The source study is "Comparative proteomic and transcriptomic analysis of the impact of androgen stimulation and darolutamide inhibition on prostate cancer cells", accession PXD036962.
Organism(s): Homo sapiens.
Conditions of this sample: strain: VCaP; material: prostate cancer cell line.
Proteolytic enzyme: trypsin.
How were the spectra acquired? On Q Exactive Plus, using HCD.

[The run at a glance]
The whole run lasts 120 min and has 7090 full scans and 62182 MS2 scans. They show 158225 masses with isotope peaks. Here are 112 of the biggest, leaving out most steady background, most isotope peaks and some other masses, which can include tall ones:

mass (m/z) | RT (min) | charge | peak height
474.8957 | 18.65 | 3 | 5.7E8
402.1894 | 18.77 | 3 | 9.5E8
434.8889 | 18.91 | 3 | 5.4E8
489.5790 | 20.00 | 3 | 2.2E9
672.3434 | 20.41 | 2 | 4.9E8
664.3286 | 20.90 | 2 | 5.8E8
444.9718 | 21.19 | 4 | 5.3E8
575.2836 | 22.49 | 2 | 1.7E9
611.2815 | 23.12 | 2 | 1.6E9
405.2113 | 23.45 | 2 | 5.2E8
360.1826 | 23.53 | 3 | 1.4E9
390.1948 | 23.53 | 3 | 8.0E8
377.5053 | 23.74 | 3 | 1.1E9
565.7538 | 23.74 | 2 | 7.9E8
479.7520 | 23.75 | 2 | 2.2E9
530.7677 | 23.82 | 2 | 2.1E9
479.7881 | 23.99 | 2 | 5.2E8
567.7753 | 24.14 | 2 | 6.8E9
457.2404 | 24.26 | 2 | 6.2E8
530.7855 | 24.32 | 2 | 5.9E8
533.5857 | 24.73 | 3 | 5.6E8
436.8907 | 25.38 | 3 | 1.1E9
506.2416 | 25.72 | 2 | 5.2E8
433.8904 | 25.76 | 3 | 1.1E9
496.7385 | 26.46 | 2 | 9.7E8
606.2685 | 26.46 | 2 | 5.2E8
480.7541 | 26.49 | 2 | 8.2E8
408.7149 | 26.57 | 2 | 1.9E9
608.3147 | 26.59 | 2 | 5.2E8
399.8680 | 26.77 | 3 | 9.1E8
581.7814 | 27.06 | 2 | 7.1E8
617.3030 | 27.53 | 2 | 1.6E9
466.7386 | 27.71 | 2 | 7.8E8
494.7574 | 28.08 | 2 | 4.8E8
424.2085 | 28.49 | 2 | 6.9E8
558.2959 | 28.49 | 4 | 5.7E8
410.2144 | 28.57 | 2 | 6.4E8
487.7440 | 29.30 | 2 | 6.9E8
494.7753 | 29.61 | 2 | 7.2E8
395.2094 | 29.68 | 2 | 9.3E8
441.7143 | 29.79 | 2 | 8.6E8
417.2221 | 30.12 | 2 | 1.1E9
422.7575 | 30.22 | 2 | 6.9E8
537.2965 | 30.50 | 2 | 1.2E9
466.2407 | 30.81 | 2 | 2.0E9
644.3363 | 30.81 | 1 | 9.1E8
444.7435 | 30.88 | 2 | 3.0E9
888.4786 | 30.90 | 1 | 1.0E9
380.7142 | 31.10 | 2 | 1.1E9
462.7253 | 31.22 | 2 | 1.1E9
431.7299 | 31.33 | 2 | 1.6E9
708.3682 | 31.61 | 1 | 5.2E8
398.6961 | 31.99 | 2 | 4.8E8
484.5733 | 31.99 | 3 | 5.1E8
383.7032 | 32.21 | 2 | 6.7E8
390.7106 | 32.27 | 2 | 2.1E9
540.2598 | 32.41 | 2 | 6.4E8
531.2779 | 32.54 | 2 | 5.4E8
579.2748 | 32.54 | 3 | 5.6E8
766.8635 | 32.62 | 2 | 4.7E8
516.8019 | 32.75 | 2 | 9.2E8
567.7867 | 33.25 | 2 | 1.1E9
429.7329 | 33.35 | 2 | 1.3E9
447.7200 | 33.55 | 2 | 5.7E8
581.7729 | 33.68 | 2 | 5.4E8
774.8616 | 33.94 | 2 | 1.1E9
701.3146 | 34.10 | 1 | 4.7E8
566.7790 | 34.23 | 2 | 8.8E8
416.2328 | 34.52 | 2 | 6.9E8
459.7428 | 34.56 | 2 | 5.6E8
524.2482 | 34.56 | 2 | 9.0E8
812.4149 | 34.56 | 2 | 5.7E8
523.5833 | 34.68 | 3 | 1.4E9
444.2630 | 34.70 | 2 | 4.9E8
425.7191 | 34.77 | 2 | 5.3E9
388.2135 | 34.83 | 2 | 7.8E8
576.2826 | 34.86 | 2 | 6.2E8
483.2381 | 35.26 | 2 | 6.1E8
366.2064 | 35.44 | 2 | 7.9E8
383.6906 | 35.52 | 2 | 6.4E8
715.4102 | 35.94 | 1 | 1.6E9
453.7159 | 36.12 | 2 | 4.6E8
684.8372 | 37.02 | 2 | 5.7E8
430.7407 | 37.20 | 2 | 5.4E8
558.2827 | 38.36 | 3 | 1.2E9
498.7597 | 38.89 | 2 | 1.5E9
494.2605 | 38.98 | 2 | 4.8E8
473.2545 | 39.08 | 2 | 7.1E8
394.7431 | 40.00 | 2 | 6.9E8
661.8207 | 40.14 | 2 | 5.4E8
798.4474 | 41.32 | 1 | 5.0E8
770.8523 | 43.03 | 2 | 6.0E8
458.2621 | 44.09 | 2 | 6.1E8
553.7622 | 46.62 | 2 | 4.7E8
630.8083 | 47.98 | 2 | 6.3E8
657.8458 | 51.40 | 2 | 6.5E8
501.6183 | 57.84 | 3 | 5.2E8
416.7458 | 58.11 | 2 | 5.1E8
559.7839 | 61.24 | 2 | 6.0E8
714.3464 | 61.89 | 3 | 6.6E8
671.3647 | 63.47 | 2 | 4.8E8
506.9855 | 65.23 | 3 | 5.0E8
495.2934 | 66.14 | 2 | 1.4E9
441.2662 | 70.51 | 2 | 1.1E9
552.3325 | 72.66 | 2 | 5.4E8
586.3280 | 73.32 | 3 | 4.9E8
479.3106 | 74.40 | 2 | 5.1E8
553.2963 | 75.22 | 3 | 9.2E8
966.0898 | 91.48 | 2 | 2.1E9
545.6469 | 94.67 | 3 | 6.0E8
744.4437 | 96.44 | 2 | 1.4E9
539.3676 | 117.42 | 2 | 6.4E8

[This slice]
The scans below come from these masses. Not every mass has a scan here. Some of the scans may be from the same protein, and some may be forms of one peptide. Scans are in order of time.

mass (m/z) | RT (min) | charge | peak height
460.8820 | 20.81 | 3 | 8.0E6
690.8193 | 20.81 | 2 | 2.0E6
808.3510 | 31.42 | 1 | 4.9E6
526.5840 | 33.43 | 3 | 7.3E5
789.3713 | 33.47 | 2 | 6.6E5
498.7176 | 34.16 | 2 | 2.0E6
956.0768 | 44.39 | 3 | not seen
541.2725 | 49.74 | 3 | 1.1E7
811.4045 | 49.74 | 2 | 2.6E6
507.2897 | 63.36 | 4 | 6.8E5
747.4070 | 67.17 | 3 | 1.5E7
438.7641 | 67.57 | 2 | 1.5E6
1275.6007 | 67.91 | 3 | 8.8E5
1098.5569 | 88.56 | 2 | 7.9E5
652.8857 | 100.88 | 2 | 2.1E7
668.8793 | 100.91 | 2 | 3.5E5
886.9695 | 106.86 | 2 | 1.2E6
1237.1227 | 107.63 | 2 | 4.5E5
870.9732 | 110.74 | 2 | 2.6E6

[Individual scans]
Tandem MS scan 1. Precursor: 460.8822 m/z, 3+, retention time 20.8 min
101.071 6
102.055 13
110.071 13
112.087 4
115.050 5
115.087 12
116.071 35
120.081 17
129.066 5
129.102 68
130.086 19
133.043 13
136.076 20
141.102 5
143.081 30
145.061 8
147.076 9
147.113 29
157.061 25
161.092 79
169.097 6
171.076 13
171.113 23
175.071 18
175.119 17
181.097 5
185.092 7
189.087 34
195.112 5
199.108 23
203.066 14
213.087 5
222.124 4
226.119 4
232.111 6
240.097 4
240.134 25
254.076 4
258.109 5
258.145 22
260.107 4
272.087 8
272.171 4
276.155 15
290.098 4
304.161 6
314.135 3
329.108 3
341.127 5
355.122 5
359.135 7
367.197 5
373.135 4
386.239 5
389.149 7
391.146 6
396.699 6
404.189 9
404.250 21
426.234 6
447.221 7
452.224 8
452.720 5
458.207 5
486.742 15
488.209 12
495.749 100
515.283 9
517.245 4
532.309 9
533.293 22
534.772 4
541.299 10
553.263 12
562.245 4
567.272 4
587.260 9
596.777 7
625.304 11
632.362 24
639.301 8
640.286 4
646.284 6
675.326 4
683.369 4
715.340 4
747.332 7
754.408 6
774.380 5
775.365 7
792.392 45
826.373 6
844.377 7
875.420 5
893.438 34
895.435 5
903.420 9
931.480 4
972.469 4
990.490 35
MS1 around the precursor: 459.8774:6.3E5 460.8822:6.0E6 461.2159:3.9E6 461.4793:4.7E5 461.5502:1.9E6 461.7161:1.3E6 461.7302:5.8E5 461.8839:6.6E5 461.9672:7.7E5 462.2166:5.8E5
Candidate: TSSDPTC[Carbamidomethyl]VEKEK
Chance of being right: 99%
Assigned peaks: 495.749 -> y8^2+ | 161.092 -> a2 | 129.102 -> y1-H2O | 792.392 -> y6 | 990.490 -> y8 | 189.087 -> b2 | 893.438 -> y7 | 147.113 -> y1 | 157.061 -> SS-H2O internal | 632.362 -> y5 | 199.108 -> PT internal | 171.113 -> PT-CO internal | 258.145 -> y2-H2O | 533.293 -> y4 | 404.250 -> y3 | 130.086 -> y1-NH3 | 175.071 -> SS internal | 486.742 -> y8-H2O^2+ | 276.155 -> y2 | 203.066 -> SD internal | 102.055 -> Imm-E | 133.043 -> Imm-C(cam) | 171.076 -> b2-H2O | 553.263 -> y9^2+ | 147.076 -> SS-CO internal | 515.283 -> y4-H2O | 272.087 -> SSD-H2O internal | 596.777 -> y10^2+ | 775.365 -> y6-NH3 | 359.135 -> PTC[Carbamidomethyl] internal | 389.149 -> C[Carbamidomethyl]VE internal | 185.092 -> DP-CO internal | 447.221 -> y7^2+ | 396.699 -> y6^2+ | 391.146 -> b4 | 232.111 -> C[Carbamidomethyl]V-CO internal | 341.127 -> PTC[Carbamidomethyl]-H2O internal | 181.097 -> PT-H2O internal | 458.207 -> PTC[Carbamidomethyl]V internal | 213.087 -> DP internal | 386.239 -> y3-H2O | 774.380 -> y6-H2O | 258.109 -> b3-H2O | 875.420 -> y7-H2O | 715.340 -> PTC[Carbamidomethyl]VEK internal | 517.245 -> C[Carbamidomethyl]VEK internal | 260.107 -> C[Carbamidomethyl]V internal | 290.098 -> SSD internal | 373.135 -> b4-H2O | 314.135 -> DPT internal

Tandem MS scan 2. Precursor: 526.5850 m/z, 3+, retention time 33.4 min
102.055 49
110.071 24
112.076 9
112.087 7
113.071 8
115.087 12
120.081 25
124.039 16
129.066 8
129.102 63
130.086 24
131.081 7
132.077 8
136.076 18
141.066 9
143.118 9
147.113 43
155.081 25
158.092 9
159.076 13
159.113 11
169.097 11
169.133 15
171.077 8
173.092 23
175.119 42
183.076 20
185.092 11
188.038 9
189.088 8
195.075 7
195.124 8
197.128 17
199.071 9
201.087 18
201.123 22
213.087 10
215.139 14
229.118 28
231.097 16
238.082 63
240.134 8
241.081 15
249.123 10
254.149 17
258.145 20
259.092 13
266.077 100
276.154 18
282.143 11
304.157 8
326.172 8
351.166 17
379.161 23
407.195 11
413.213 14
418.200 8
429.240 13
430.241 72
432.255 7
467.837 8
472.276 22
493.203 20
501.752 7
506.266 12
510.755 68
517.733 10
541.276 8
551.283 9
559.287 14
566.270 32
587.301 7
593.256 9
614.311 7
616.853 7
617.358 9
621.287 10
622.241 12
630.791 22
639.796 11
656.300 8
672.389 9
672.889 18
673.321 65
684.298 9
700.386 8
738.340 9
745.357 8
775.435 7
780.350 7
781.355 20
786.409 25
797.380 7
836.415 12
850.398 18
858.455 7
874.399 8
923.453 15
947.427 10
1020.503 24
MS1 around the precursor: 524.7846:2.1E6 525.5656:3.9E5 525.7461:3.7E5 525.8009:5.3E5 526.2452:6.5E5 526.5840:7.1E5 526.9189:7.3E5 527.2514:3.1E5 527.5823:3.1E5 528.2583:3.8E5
Candidate: EAVEEPSSKDVMEK
Chance of being right: 99%
Assigned peaks: 510.755 -> y9^2+ | 129.102 -> y1-H2O | 102.055 -> a1 | 147.113 -> y1 | 566.270 -> y10-H2O^2+ | 1020.503 -> y9 | 130.086 -> y1-NH3 | 173.092 -> a2 | 630.791 -> y11-H2O^2+ | 258.145 -> y2-H2O | 183.076 -> b2-H2O | 276.154 -> y2 | 201.087 -> b2 | 923.453 -> y8 | 836.415 -> y7 | 506.266 -> y4 | 407.195 -> y3 | 639.796 -> y11^2+ | 282.143 -> b3-H2O | 621.287 -> y5 | 614.311 -> PSSKDV internal | 501.752 -> y9-H2O^2+

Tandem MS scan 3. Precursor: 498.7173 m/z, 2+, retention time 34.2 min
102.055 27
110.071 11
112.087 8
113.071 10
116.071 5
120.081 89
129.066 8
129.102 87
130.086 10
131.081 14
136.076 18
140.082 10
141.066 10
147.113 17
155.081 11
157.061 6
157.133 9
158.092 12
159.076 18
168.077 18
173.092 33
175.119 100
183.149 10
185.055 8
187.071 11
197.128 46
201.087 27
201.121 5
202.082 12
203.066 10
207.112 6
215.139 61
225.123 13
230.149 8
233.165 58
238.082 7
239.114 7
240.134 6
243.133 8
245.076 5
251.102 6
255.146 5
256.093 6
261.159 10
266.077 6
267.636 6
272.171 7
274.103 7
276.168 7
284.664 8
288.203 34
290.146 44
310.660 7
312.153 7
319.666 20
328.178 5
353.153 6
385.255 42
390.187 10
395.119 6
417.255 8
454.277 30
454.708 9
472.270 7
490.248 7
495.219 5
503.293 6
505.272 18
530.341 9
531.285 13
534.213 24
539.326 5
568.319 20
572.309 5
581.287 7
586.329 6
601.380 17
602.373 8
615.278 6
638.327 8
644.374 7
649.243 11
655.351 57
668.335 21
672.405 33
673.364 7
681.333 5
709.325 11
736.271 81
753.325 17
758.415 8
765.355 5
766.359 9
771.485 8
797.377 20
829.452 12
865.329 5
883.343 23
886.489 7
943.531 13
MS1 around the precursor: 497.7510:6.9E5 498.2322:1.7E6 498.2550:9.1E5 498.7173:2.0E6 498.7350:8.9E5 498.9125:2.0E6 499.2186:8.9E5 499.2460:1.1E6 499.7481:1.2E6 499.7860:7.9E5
Candidate: LFSDEDDR
Chance of being right: 99%
Assigned peaks: 175.119 -> y1 | 120.081 -> Imm-F | 736.271 -> y6 | 233.165 -> a2 | 290.146 -> y2 | 102.055 -> Imm-E | 534.213 -> y4 | 883.343 -> y7 | 158.092 -> y1-NH3 | 649.243 -> y5 | 261.159 -> b2 | 112.087 -> Imm-R-NH3 | 865.329 -> y7-H2O

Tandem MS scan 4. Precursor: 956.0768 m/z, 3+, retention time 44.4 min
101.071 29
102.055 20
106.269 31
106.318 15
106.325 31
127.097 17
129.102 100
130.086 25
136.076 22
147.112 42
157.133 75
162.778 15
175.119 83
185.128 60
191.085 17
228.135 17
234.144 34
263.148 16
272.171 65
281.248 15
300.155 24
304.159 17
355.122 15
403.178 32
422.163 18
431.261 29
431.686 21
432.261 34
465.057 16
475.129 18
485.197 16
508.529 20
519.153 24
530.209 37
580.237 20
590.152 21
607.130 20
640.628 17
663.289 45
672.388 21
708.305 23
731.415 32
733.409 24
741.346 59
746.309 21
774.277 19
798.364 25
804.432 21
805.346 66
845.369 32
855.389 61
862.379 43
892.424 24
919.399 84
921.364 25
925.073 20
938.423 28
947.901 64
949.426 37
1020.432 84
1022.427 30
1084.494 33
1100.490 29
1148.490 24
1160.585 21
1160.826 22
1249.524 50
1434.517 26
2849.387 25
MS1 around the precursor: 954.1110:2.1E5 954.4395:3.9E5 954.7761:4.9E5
Candidate: ALDDDEDVKVC[Carbamidomethyl]AGDDVQTGGPGAEEM[Oxidation]R selected as M+1
Chance of being right: 99%
Assigned peaks: 1020.432 -> y10 | 919.399 -> y9 | 175.119 -> y1 | 157.133 -> a2 | 805.346 -> y7 | 855.389 -> y9-CH4SO | 185.128 -> b2 | 741.346 -> y7-CH4SO | 862.379 -> y8 | 530.209 -> b5 | 1084.494 -> y11-CH4SO | 403.178 -> y7^2+ | 1022.427 -> b20-NH3^2+ | 101.071 -> Imm-Q | 1100.490 -> b10 | 1148.490 -> y11 | 300.155 -> b3 | 708.305 -> y6 | 431.686 -> y8^2+ | 580.237 -> y4 | 102.055 -> Imm-E | 774.277 -> b7 | 475.129 -> DDDE internal

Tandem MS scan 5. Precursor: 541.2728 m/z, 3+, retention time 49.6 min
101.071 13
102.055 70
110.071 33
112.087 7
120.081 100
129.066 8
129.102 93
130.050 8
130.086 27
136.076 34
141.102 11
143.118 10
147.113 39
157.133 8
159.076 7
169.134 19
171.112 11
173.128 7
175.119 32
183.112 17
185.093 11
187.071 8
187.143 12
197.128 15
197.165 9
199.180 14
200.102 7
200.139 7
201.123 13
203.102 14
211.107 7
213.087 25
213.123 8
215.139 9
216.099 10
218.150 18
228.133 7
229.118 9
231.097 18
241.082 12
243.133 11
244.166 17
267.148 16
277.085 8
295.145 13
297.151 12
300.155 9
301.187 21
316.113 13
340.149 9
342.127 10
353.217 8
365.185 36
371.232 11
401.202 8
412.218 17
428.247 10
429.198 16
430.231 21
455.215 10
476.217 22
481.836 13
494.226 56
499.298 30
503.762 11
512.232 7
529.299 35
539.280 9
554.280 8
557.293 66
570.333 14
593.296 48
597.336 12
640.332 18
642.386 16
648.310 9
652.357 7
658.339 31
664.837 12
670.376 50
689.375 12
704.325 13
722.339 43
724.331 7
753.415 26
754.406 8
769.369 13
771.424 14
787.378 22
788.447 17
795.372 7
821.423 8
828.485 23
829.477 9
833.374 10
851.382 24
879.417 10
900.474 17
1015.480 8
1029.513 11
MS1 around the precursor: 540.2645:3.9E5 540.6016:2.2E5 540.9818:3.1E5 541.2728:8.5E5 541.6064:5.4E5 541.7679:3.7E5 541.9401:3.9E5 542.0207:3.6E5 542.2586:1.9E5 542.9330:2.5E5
Candidate: KLEGELTEEVEM[Oxidation]AK
Chance of being right: 99%
Assigned peaks: 129.102 -> y1-H2O | 102.055 -> Imm-E | 557.293 -> b5 | 494.226 -> y4 | 670.376 -> b6 | 593.296 -> y5 | 722.339 -> y6 | 147.113 -> y1 | 365.185 -> y3 | 529.299 -> a5 | 658.339 -> y6-CH4SO | 130.086 -> y1-NH3 | 753.415 -> b7-H2O | 851.382 -> y7 | 787.378 -> y7-CH4SO | 476.217 -> y4-H2O | 301.187 -> y3-CH4SO | 430.231 -> y4-CH4SO | 218.150 -> y2 | 900.474 -> b8 | 642.386 -> a6 | 429.198 -> LEGE internal | 771.424 -> b7 | 704.325 -> y6-H2O | 201.123 -> y2-NH3 | 316.113 -> EGE internal | 297.151 -> y5^2+ | 1029.513 -> b9 | 371.232 -> b3 | 833.374 -> y7-H2O | 428.247 -> b4 | 300.155 -> LEG internal | 539.280 -> b5-H2O | 401.202 -> GELT internal | 353.217 -> b3-H2O | 200.139 -> y2-H2O

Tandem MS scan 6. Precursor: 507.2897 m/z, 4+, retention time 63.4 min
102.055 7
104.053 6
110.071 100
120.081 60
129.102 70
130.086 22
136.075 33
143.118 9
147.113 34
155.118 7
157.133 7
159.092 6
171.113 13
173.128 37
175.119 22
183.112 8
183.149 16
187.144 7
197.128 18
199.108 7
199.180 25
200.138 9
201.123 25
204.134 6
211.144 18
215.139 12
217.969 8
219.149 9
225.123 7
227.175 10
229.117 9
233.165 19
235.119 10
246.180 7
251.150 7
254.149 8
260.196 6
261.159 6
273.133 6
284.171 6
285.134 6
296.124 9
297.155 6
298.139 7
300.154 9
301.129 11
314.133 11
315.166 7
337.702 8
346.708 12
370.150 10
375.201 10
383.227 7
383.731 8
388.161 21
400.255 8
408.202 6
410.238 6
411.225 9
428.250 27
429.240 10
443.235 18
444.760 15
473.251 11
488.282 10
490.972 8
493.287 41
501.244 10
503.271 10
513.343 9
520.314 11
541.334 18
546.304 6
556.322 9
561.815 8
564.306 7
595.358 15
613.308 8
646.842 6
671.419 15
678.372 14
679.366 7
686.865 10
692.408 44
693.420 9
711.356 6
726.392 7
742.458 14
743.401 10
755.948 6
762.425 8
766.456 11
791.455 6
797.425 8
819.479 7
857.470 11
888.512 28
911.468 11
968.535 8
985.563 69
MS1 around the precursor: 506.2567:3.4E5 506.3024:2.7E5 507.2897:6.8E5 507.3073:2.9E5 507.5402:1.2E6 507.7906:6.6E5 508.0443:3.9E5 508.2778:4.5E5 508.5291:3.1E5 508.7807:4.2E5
Candidate: KADLILSYHPPIFRPMK
Chance of being right: 99%
Assigned peaks: 110.071 -> Imm-H | 129.102 -> y1-H2O | 985.563 -> y8 | 120.081 -> Imm-F | 493.287 -> y8^2+ | 147.113 -> y1 | 136.075 -> Imm-Y | 888.512 -> y7 | 428.250 -> b4 | 199.180 -> LI-CO internal | 130.086 -> y1-NH3 | 388.161 -> SYH internal | 233.165 -> IF-CO internal | 211.144 -> PI internal | 541.334 -> b5 | 183.149 -> PI-CO internal | 444.760 -> y7^2+ | 678.372 -> y5 | 301.129 -> YH internal | 743.401 -> y12^2+ | 227.175 -> LI internal | 429.240 -> y10^3+ | 370.150 -> SYH-H2O internal | 501.244 -> LSYH internal | 235.119 -> HP internal | 686.865 -> y11^2+ | 375.201 -> y3 | 200.138 -> b2 | 229.117 -> DL internal | 513.343 -> a5 | 411.225 -> b4-NH3 | 300.154 -> ADL internal | 400.255 -> a4 | 968.535 -> y8-NH3 | 183.112 -> b2-NH3 | 561.815 -> y9^2+ | 298.139 -> b3-NH3 | 315.166 -> b3 | 297.155 -> b3-H2O | 410.238 -> b4-H2O | 791.455 -> y6 | 273.133 -> YH-CO internal | 104.053 -> Imm-M | 261.159 -> IF internal
Probable second peptide in the scan: SIFHQLANLPTDPPTIHK [z=4] - 201.123 -> b2 | 284.171 -> y2 | 595.358 -> y5 | 613.308 -> b5 | 692.408 -> y6 | 726.392 -> b6 | 797.425 -> b7 | 911.468 -> b8

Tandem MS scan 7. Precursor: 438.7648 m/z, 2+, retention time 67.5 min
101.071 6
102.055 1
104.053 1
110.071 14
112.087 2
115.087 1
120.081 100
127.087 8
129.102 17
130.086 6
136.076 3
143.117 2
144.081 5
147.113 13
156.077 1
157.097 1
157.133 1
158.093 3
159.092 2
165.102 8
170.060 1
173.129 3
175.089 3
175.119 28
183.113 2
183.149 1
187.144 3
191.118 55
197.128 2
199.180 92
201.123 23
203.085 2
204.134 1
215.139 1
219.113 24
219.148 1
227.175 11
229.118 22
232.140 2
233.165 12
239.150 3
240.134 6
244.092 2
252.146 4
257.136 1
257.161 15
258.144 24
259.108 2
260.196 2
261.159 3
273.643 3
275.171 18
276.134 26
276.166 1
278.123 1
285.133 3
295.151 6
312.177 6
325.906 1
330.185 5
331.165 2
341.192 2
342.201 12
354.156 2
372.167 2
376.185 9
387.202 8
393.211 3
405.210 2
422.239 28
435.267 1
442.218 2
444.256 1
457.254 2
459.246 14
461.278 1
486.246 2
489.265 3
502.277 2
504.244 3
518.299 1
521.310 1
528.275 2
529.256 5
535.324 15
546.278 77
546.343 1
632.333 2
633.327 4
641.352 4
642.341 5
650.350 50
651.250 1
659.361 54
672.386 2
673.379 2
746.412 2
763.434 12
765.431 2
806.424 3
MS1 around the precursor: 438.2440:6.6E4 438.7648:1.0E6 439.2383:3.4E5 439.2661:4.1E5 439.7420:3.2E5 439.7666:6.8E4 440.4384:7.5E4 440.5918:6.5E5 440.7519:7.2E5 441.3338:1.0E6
Candidate: LIDIFQK
Chance of being right: 98%
Assigned peaks: 120.081 -> Imm-F | 199.180 -> a2 | 650.350 -> y5 | 422.239 -> y3 | 276.134 -> FQ internal | 258.144 -> y2-NH3 | 201.123 -> ID-CO internal | 229.118 -> ID internal | 275.171 -> y2 | 129.102 -> y1-H2O | 257.161 -> y2-H2O | 535.324 -> y4 | 147.113 -> y1 | 763.434 -> y6 | 342.201 -> b3 | 233.165 -> IF-CO internal | 227.175 -> b2 | 376.185 -> DIF internal | 130.086 -> y1-NH3 | 101.071 -> Imm-Q | 633.327 -> y5-NH3 | 261.159 -> IF internal | 504.244 -> DIFQ internal | 405.210 -> y3-NH3 | 632.333 -> y5-H2O | 746.412 -> y6-NH3 | 518.299 -> y4-NH3

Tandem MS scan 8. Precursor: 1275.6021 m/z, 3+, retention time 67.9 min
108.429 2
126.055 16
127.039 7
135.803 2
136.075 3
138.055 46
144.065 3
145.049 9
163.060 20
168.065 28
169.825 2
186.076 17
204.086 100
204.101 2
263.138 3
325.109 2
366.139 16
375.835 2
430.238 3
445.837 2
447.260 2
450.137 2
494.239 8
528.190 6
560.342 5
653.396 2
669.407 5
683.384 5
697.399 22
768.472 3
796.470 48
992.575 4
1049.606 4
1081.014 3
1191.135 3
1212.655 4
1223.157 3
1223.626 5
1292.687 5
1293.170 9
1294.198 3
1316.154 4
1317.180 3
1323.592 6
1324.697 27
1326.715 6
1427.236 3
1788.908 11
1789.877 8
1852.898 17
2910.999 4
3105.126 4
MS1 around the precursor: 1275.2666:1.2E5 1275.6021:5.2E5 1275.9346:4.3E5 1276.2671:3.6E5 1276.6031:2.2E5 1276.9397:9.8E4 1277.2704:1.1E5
Candidate: VYIIAHVPVGYLPSSQN[Glycan:HexNAc2Hex6]ITAM[Oxidation]R selected as M+1
Chance of being right: 90%
Assigned peaks: 204.086 -> ox HexNAc | 796.470 -> b7 | 138.055 -> ox HexNAc fragment | 168.065 -> ox HexNAc-2H2O | 1324.697 -> Y1^2+ | 697.399 -> b6 | 186.076 -> ox HexNAc-H2O | 366.139 -> ox HexHexNAc | 494.239 -> y4 | 528.190 -> ox Hex2HexNAc | 669.407 -> a6 | 560.342 -> b5 | 1212.655 -> b11 | 1049.606 -> b10 | 992.575 -> b9 | 263.138 -> b2 | 136.075 -> Imm-Y | 430.238 -> y4-CH4SO | 768.472 -> a7 | 1223.157 -> Y0^2+ | 144.065 -> ox HexNAc fragment | 447.260 -> b8^2+

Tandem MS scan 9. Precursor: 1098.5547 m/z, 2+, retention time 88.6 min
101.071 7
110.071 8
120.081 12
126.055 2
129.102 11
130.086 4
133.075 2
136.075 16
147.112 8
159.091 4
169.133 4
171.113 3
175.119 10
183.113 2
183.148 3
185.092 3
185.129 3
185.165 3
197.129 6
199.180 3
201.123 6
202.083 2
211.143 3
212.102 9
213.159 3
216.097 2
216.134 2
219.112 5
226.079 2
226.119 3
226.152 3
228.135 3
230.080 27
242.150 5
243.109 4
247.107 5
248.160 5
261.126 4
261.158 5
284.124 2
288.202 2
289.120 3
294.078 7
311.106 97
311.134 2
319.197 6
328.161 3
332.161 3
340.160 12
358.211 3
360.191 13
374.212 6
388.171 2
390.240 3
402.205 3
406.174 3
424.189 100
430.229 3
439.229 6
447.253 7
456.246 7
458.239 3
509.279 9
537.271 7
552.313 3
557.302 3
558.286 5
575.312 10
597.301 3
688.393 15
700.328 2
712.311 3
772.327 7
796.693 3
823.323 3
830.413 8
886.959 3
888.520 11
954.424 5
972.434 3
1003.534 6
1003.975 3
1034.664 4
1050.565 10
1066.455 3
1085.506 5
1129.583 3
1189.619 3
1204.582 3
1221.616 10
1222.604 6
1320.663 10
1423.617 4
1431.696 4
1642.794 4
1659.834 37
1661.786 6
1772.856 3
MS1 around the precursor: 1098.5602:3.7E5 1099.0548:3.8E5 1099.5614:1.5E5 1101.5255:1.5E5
Candidate: YM[Oxidation]LLPNQVW[Dioxidation]DSIIQQATK
Chance of being right: 90%
Assigned peaks: 424.189 -> b3 | 311.106 -> b2 | 1659.834 -> y14 | 136.075 -> Imm-Y | 688.393 -> y6 | 360.191 -> b3-CH4SO | 340.160 -> PNQ internal | 888.520 -> y8 | 129.102 -> y1-H2O | 1221.616 -> y10 | 575.312 -> y5 | 1320.663 -> y11 | 509.279 -> a4 | 212.102 -> PN internal | 147.112 -> y1 | 830.413 -> y14^2+ | 447.253 -> y4 | 537.271 -> b4 | 772.327 -> PNQVW[Dioxidation]D internal | 101.071 -> Imm-Q | 374.212 -> M[Oxidation]LL internal | 201.123 -> SI internal | 439.229 -> PNQV internal | 1003.534 -> y9 | 319.197 -> y3 | 247.107 -> b2-CH4SO | 558.286 -> y5-NH3 | 248.160 -> y2 | 242.150 -> IQ internal | 130.086 -> y1-NH3 | 1642.794 -> y14-NH3 | 243.109 -> NQ internal | 261.126 -> M[Oxidation]L internal | 1431.696 -> y12-NH3 | 159.091 -> Imm-W | 430.229 -> y4-NH3 | 886.959 -> y15^2+ | 211.143 -> LP internal | 1204.582 -> y10-NH3 | 406.174 -> b3-H2O | 183.148 -> LP-CO internal | 228.135 -> QV internal | 557.302 -> y5-H2O | 328.161 -> QQA internal | 183.113 -> SI-H2O internal

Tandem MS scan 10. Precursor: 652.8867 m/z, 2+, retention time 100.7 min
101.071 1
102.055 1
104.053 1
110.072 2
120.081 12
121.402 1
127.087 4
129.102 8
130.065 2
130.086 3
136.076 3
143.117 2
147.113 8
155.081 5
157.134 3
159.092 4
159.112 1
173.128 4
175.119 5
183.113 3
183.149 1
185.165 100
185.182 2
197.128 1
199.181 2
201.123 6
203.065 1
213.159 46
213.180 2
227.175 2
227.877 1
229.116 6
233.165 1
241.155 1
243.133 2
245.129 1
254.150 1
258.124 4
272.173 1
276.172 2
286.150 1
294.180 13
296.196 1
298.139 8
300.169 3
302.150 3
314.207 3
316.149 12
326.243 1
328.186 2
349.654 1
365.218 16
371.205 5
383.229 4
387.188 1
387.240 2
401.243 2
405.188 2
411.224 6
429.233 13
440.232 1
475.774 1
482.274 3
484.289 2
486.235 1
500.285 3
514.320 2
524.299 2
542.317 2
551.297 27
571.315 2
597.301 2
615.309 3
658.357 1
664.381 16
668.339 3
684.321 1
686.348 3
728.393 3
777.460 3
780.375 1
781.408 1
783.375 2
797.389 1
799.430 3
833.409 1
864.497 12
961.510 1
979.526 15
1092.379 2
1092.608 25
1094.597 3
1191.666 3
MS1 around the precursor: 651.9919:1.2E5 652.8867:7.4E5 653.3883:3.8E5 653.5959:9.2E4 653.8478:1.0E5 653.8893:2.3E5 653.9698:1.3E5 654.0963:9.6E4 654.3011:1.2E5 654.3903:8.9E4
Candidate: LVLDSIIWAFK
Chance of being right: 99%
Assigned peaks: 185.165 -> a2 | 213.159 -> b2 | 551.297 -> y4 | 1092.608 -> y9 | 664.381 -> y5 | 365.218 -> y3 | 979.526 -> y8 | 294.180 -> y2 | 429.233 -> LDSI internal | 120.081 -> Imm-F | 316.149 -> LDS internal | 864.497 -> y7 | 129.102 -> y1-H2O | 147.113 -> y1 | 298.139 -> LDS-H2O internal | 229.116 -> LD internal | 201.123 -> SI internal | 371.205 -> IWA internal | 159.092 -> Imm-W | 258.124 -> WA internal | 173.128 -> SI-CO internal | 130.086 -> y1-NH3 | 300.169 -> IW internal | 500.285 -> SIIW internal | 183.113 -> SI-H2O internal | 777.460 -> y6 | 1191.666 -> y10 | 314.207 -> SII internal | 484.289 -> IIWA internal | 328.186 -> VLD internal | 227.175 -> II internal | 199.181 -> II-CO internal | 276.172 -> y2-H2O | 405.188 -> WAF internal | 961.510 -> y8-H2O | 326.243 -> b3 | 296.196 -> SII-H2O internal | 203.065 -> DS internal | 272.173 -> IW-CO internal

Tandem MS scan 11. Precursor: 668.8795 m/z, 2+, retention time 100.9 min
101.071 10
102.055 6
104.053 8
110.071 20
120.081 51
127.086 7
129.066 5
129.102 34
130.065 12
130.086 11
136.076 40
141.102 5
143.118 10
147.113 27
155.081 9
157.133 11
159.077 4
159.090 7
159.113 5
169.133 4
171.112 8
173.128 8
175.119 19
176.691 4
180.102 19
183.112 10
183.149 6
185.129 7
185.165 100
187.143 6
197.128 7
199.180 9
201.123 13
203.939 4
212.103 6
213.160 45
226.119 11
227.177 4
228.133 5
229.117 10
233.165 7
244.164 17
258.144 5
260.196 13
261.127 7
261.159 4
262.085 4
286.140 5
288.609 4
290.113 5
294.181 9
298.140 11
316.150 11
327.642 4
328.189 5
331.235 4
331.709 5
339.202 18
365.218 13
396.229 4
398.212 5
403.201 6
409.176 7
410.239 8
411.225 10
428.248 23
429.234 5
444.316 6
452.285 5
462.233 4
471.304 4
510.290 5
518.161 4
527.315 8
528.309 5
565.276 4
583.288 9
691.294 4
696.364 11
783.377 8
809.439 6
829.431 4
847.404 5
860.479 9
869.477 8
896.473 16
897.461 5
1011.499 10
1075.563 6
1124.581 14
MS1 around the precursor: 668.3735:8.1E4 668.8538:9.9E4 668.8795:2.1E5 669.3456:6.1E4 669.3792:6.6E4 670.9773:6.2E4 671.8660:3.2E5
Against scan 10, this peptide measures about 31.99 Da heavier. The peaks in common include that scan's b2, y1, y2 and y3. Moved by the same mass: scan 10's y4 to 583.288, y5 to 696.364, y7 to 896.473, y8 to 1011.499, y9 to 1124.581.
Candidate: LVLDSIIW[Dioxidation]AFK
Chance of being right: 90%
Assigned peaks: 185.165 -> a2 | 120.081 -> Imm-F | 213.160 -> b2 | 129.102 -> y1-H2O | 147.113 -> y1 | 896.473 -> y7 | 1124.581 -> y9 | 365.218 -> y3 | 316.150 -> LDS internal | 298.140 -> LDS-H2O internal | 696.364 -> y5 | 130.086 -> y1-NH3 | 1011.499 -> y8 | 294.181 -> y2 | 583.288 -> y4 | 159.090 -> Imm-W | 429.234 -> LDSI internal | 528.309 -> b5 | 328.189 -> VLD internal | 510.290 -> b5-H2O | 565.276 -> y4-H2O

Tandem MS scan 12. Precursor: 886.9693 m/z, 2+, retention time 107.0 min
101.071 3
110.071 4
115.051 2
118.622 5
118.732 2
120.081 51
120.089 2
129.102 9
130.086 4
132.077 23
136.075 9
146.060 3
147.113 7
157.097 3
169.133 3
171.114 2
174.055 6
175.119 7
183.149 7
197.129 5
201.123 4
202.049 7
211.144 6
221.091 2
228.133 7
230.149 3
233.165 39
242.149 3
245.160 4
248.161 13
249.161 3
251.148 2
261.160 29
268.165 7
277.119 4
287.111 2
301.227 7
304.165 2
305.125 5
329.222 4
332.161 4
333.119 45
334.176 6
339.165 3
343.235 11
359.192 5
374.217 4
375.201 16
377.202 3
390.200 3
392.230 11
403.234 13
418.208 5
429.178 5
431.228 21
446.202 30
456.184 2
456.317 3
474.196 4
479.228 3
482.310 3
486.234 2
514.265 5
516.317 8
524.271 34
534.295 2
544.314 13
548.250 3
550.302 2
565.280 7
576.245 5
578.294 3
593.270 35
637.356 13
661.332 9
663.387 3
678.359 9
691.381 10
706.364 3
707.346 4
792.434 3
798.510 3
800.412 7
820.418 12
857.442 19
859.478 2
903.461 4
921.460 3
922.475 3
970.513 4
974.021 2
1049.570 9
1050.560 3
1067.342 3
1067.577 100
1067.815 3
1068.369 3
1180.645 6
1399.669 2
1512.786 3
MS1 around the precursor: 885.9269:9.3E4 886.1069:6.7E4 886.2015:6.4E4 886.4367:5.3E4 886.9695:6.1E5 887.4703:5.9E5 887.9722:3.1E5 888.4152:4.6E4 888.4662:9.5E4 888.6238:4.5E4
Candidate: FLNW[Dioxidation]IPLGYIFETK
Chance of being right: 90%
Assigned peaks: 1067.577 -> y9 | 120.081 -> Imm-F | 333.119 -> NW[Dioxidation] internal | 233.165 -> a2 | 593.270 -> b4 | 524.271 -> y4 | 446.202 -> LNW[Dioxidation] internal | 261.160 -> b2 | 431.228 -> PLGY internal | 857.442 -> y7 | 375.201 -> b3 | 637.356 -> y5 | 248.161 -> y2 | 544.314 -> PLGYI internal | 691.381 -> PLGYIF internal | 1049.570 -> y9-H2O | 678.359 -> a5 | 129.102 -> y1-H2O | 136.075 -> Imm-Y | 228.133 -> LN internal | 565.280 -> a4 | 268.165 -> PLG internal | 800.412 -> y6 | 183.149 -> IP-CO internal | 147.113 -> y1 | 211.144 -> IP internal | 334.176 -> LGY internal | 1180.645 -> y10 | 359.192 -> y3-H2O | 305.125 -> NW[Dioxidation]-CO internal | 576.245 -> b4-NH3 | 970.513 -> y8 | 332.161 -> W[Dioxidation]I internal | 277.119 -> FE internal | 130.086 -> y1-NH3 | 1512.786 -> y12 | 377.202 -> y3 | 1050.560 -> y9-NH3 | 706.364 -> b5 | 230.149 -> y2-H2O | 390.200 -> IFE internal | 221.091 -> GY internal | 171.114 -> LG internal | 304.165 -> W[Dioxidation]I-CO internal | 534.295 -> y9^2+

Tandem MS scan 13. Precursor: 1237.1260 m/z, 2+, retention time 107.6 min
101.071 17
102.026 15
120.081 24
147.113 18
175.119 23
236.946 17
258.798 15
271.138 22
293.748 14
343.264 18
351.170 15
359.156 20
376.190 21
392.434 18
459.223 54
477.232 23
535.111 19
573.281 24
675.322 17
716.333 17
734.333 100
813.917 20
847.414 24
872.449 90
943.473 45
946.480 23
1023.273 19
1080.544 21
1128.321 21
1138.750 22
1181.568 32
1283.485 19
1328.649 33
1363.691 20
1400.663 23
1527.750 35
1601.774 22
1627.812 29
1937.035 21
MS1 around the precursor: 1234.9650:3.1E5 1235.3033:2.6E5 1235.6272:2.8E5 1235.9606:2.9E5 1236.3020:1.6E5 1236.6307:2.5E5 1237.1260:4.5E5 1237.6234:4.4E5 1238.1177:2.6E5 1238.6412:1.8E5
Candidate: [Formyl]-VFTTQELVQAFTHAPATLEADR
Chance of being right: 90%
Assigned peaks: 734.333 -> b6 | 872.449 -> y8 | 459.223 -> b4-H2O | 943.473 -> y9 | 1527.750 -> y14 | 1328.649 -> y12 | 1181.568 -> y11 | 120.081 -> Imm-F | 847.414 -> b7 | 175.119 -> y1 | 946.480 -> b8 | 477.232 -> b4 | 1601.774 -> b14 | 1080.544 -> y10 | 376.190 -> b3 | 359.156 -> TQE internal | 813.917 -> y15^2+ | 716.333 -> b6-H2O | 101.071 -> Imm-Q

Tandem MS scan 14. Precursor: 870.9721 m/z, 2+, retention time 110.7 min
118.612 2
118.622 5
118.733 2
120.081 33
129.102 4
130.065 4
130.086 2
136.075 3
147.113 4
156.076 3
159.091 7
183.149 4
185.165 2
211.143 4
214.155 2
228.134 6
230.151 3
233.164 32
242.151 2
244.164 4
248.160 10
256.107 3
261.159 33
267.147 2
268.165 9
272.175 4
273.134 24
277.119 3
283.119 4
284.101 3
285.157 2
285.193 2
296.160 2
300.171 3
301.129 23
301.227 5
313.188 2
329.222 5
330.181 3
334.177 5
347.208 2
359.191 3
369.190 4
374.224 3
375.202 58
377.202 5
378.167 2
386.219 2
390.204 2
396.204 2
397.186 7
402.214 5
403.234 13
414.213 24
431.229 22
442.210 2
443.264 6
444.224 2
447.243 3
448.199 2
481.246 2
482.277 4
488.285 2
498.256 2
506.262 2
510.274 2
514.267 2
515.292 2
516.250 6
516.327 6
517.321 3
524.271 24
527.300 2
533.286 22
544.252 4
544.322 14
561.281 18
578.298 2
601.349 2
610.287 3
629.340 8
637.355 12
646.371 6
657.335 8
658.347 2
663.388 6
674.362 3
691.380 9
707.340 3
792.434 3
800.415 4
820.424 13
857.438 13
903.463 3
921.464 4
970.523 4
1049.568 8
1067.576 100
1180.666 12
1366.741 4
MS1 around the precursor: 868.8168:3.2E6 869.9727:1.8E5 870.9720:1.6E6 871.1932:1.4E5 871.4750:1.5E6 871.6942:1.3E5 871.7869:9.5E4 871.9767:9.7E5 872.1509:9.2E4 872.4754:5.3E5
Relative to scan 12, the neutral mass is about 31.99 Da lighter. The peaks in common include that scan's y3, y4, y5, y6, y7, y8, y9 and y10. Shifted by that mass: scan 12's b4 to 561.281, b5 to 674.362.
Candidate: FLNWIPLGYIFETK
Chance of being right: 99%
Assigned peaks: 1067.576 -> y9 | 375.202 -> b3 | 120.081 -> Imm-F | 261.159 -> b2 | 233.164 -> a2 | 273.134 -> NW-CO internal | 524.271 -> y4 | 414.213 -> LNW internal | 301.129 -> NW internal | 533.286 -> a4 | 431.229 -> PLGY internal | 561.281 -> b4 | 857.438 -> y7 | 637.355 -> y5 | 1180.666 -> y10 | 248.160 -> y2 | 268.165 -> PLG internal | 691.380 -> PLGYIF internal | 1049.568 -> y9-H2O | 657.335 -> b5-NH3 | 159.091 -> Imm-W | 228.134 -> LN internal | 646.371 -> a5 | 377.202 -> y3 | 334.177 -> LGY internal | 970.523 -> y8 | 211.143 -> IP internal | 800.415 -> y6 | 544.252 -> b4-NH3 | 272.175 -> WI-CO internal | 183.149 -> IP-CO internal | 129.102 -> y1-H2O | 147.113 -> y1 | 1366.741 -> y11 | 359.191 -> y3-H2O | 674.362 -> b5 | 277.119 -> FE internal | 136.075 -> Imm-Y | 300.171 -> WI internal | 230.151 -> y2-H2O | 506.262 -> y4-H2O | 481.246 -> GYIF internal | 527.300 -> LNWI internal | 130.086 -> y1-NH3 | 378.167 -> FET internal | 347.208 -> a3 | 390.204 -> IFE internal

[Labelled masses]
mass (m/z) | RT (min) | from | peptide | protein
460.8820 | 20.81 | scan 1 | TSSDPTC[Carbamidomethyl]VEKEK | XPO1
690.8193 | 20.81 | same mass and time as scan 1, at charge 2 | TSSDPTC[Carbamidomethyl]VEKEK | XPO1
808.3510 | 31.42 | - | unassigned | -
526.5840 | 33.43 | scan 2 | EAVEEPSSKDVMEK | CHGA
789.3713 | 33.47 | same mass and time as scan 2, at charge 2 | EAVEEPSSKDVMEK | CHGA
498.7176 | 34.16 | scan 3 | LFSDEDDR | LIN9
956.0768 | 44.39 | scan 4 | ALDDDEDVKVC[Carbamidomethyl]AGDDVQTGGPGAEEM[Oxidation]R selected as M+1 | ERCC5
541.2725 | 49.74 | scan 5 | KLEGELTEEVEM[Oxidation]AK | SMC1A
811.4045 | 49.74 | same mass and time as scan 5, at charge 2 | KLEGELTEEVEM[Oxidation]AK | SMC1A
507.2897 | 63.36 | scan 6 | KADLILSYHPPIFRPMK | NIF3L1
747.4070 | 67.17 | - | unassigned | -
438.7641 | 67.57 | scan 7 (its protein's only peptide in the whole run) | LIDIFQK | SMPDL3A (rests on one peptide)
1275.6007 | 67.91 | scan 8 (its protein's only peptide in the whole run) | VYIIAHVPVGYLPSSQN[Glycan:HexNAc2Hex6]ITAM[Oxidation]R selected as M+1 | SMPDL3A (rests on one peptide)
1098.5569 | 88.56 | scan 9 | YM[Oxidation]LLPNQVW[Dioxidation]DSIIQQATK | XPO1
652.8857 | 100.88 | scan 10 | LVLDSIIWAFK | XPO1
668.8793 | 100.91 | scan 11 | LVLDSIIW[Dioxidation]AFK | XPO1
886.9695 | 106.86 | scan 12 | FLNW[Dioxidation]IPLGYIFETK | XPO1
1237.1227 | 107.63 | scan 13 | [Formyl]-VFTTQELVQAFTHAPATLEADR | AHSA1
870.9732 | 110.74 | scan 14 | FLNWIPLGYIFETK | XPO1

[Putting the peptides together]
- Scans 1, 9, 10, 11, 12 and 14: 4 peptides of Exportin-1 (XPO1, O14980). These scans cover residues 113-124, 232-245, 657-674 and 873-883 of its 1071 residues.
- Scans 7 and 8: 2 peptides of Cyclic GMP-AMP phosphodiesterase SMPDL3A (SMPDL3A, Q92484). These scans cover residues 247-268 and 275-281 of its 453 residues.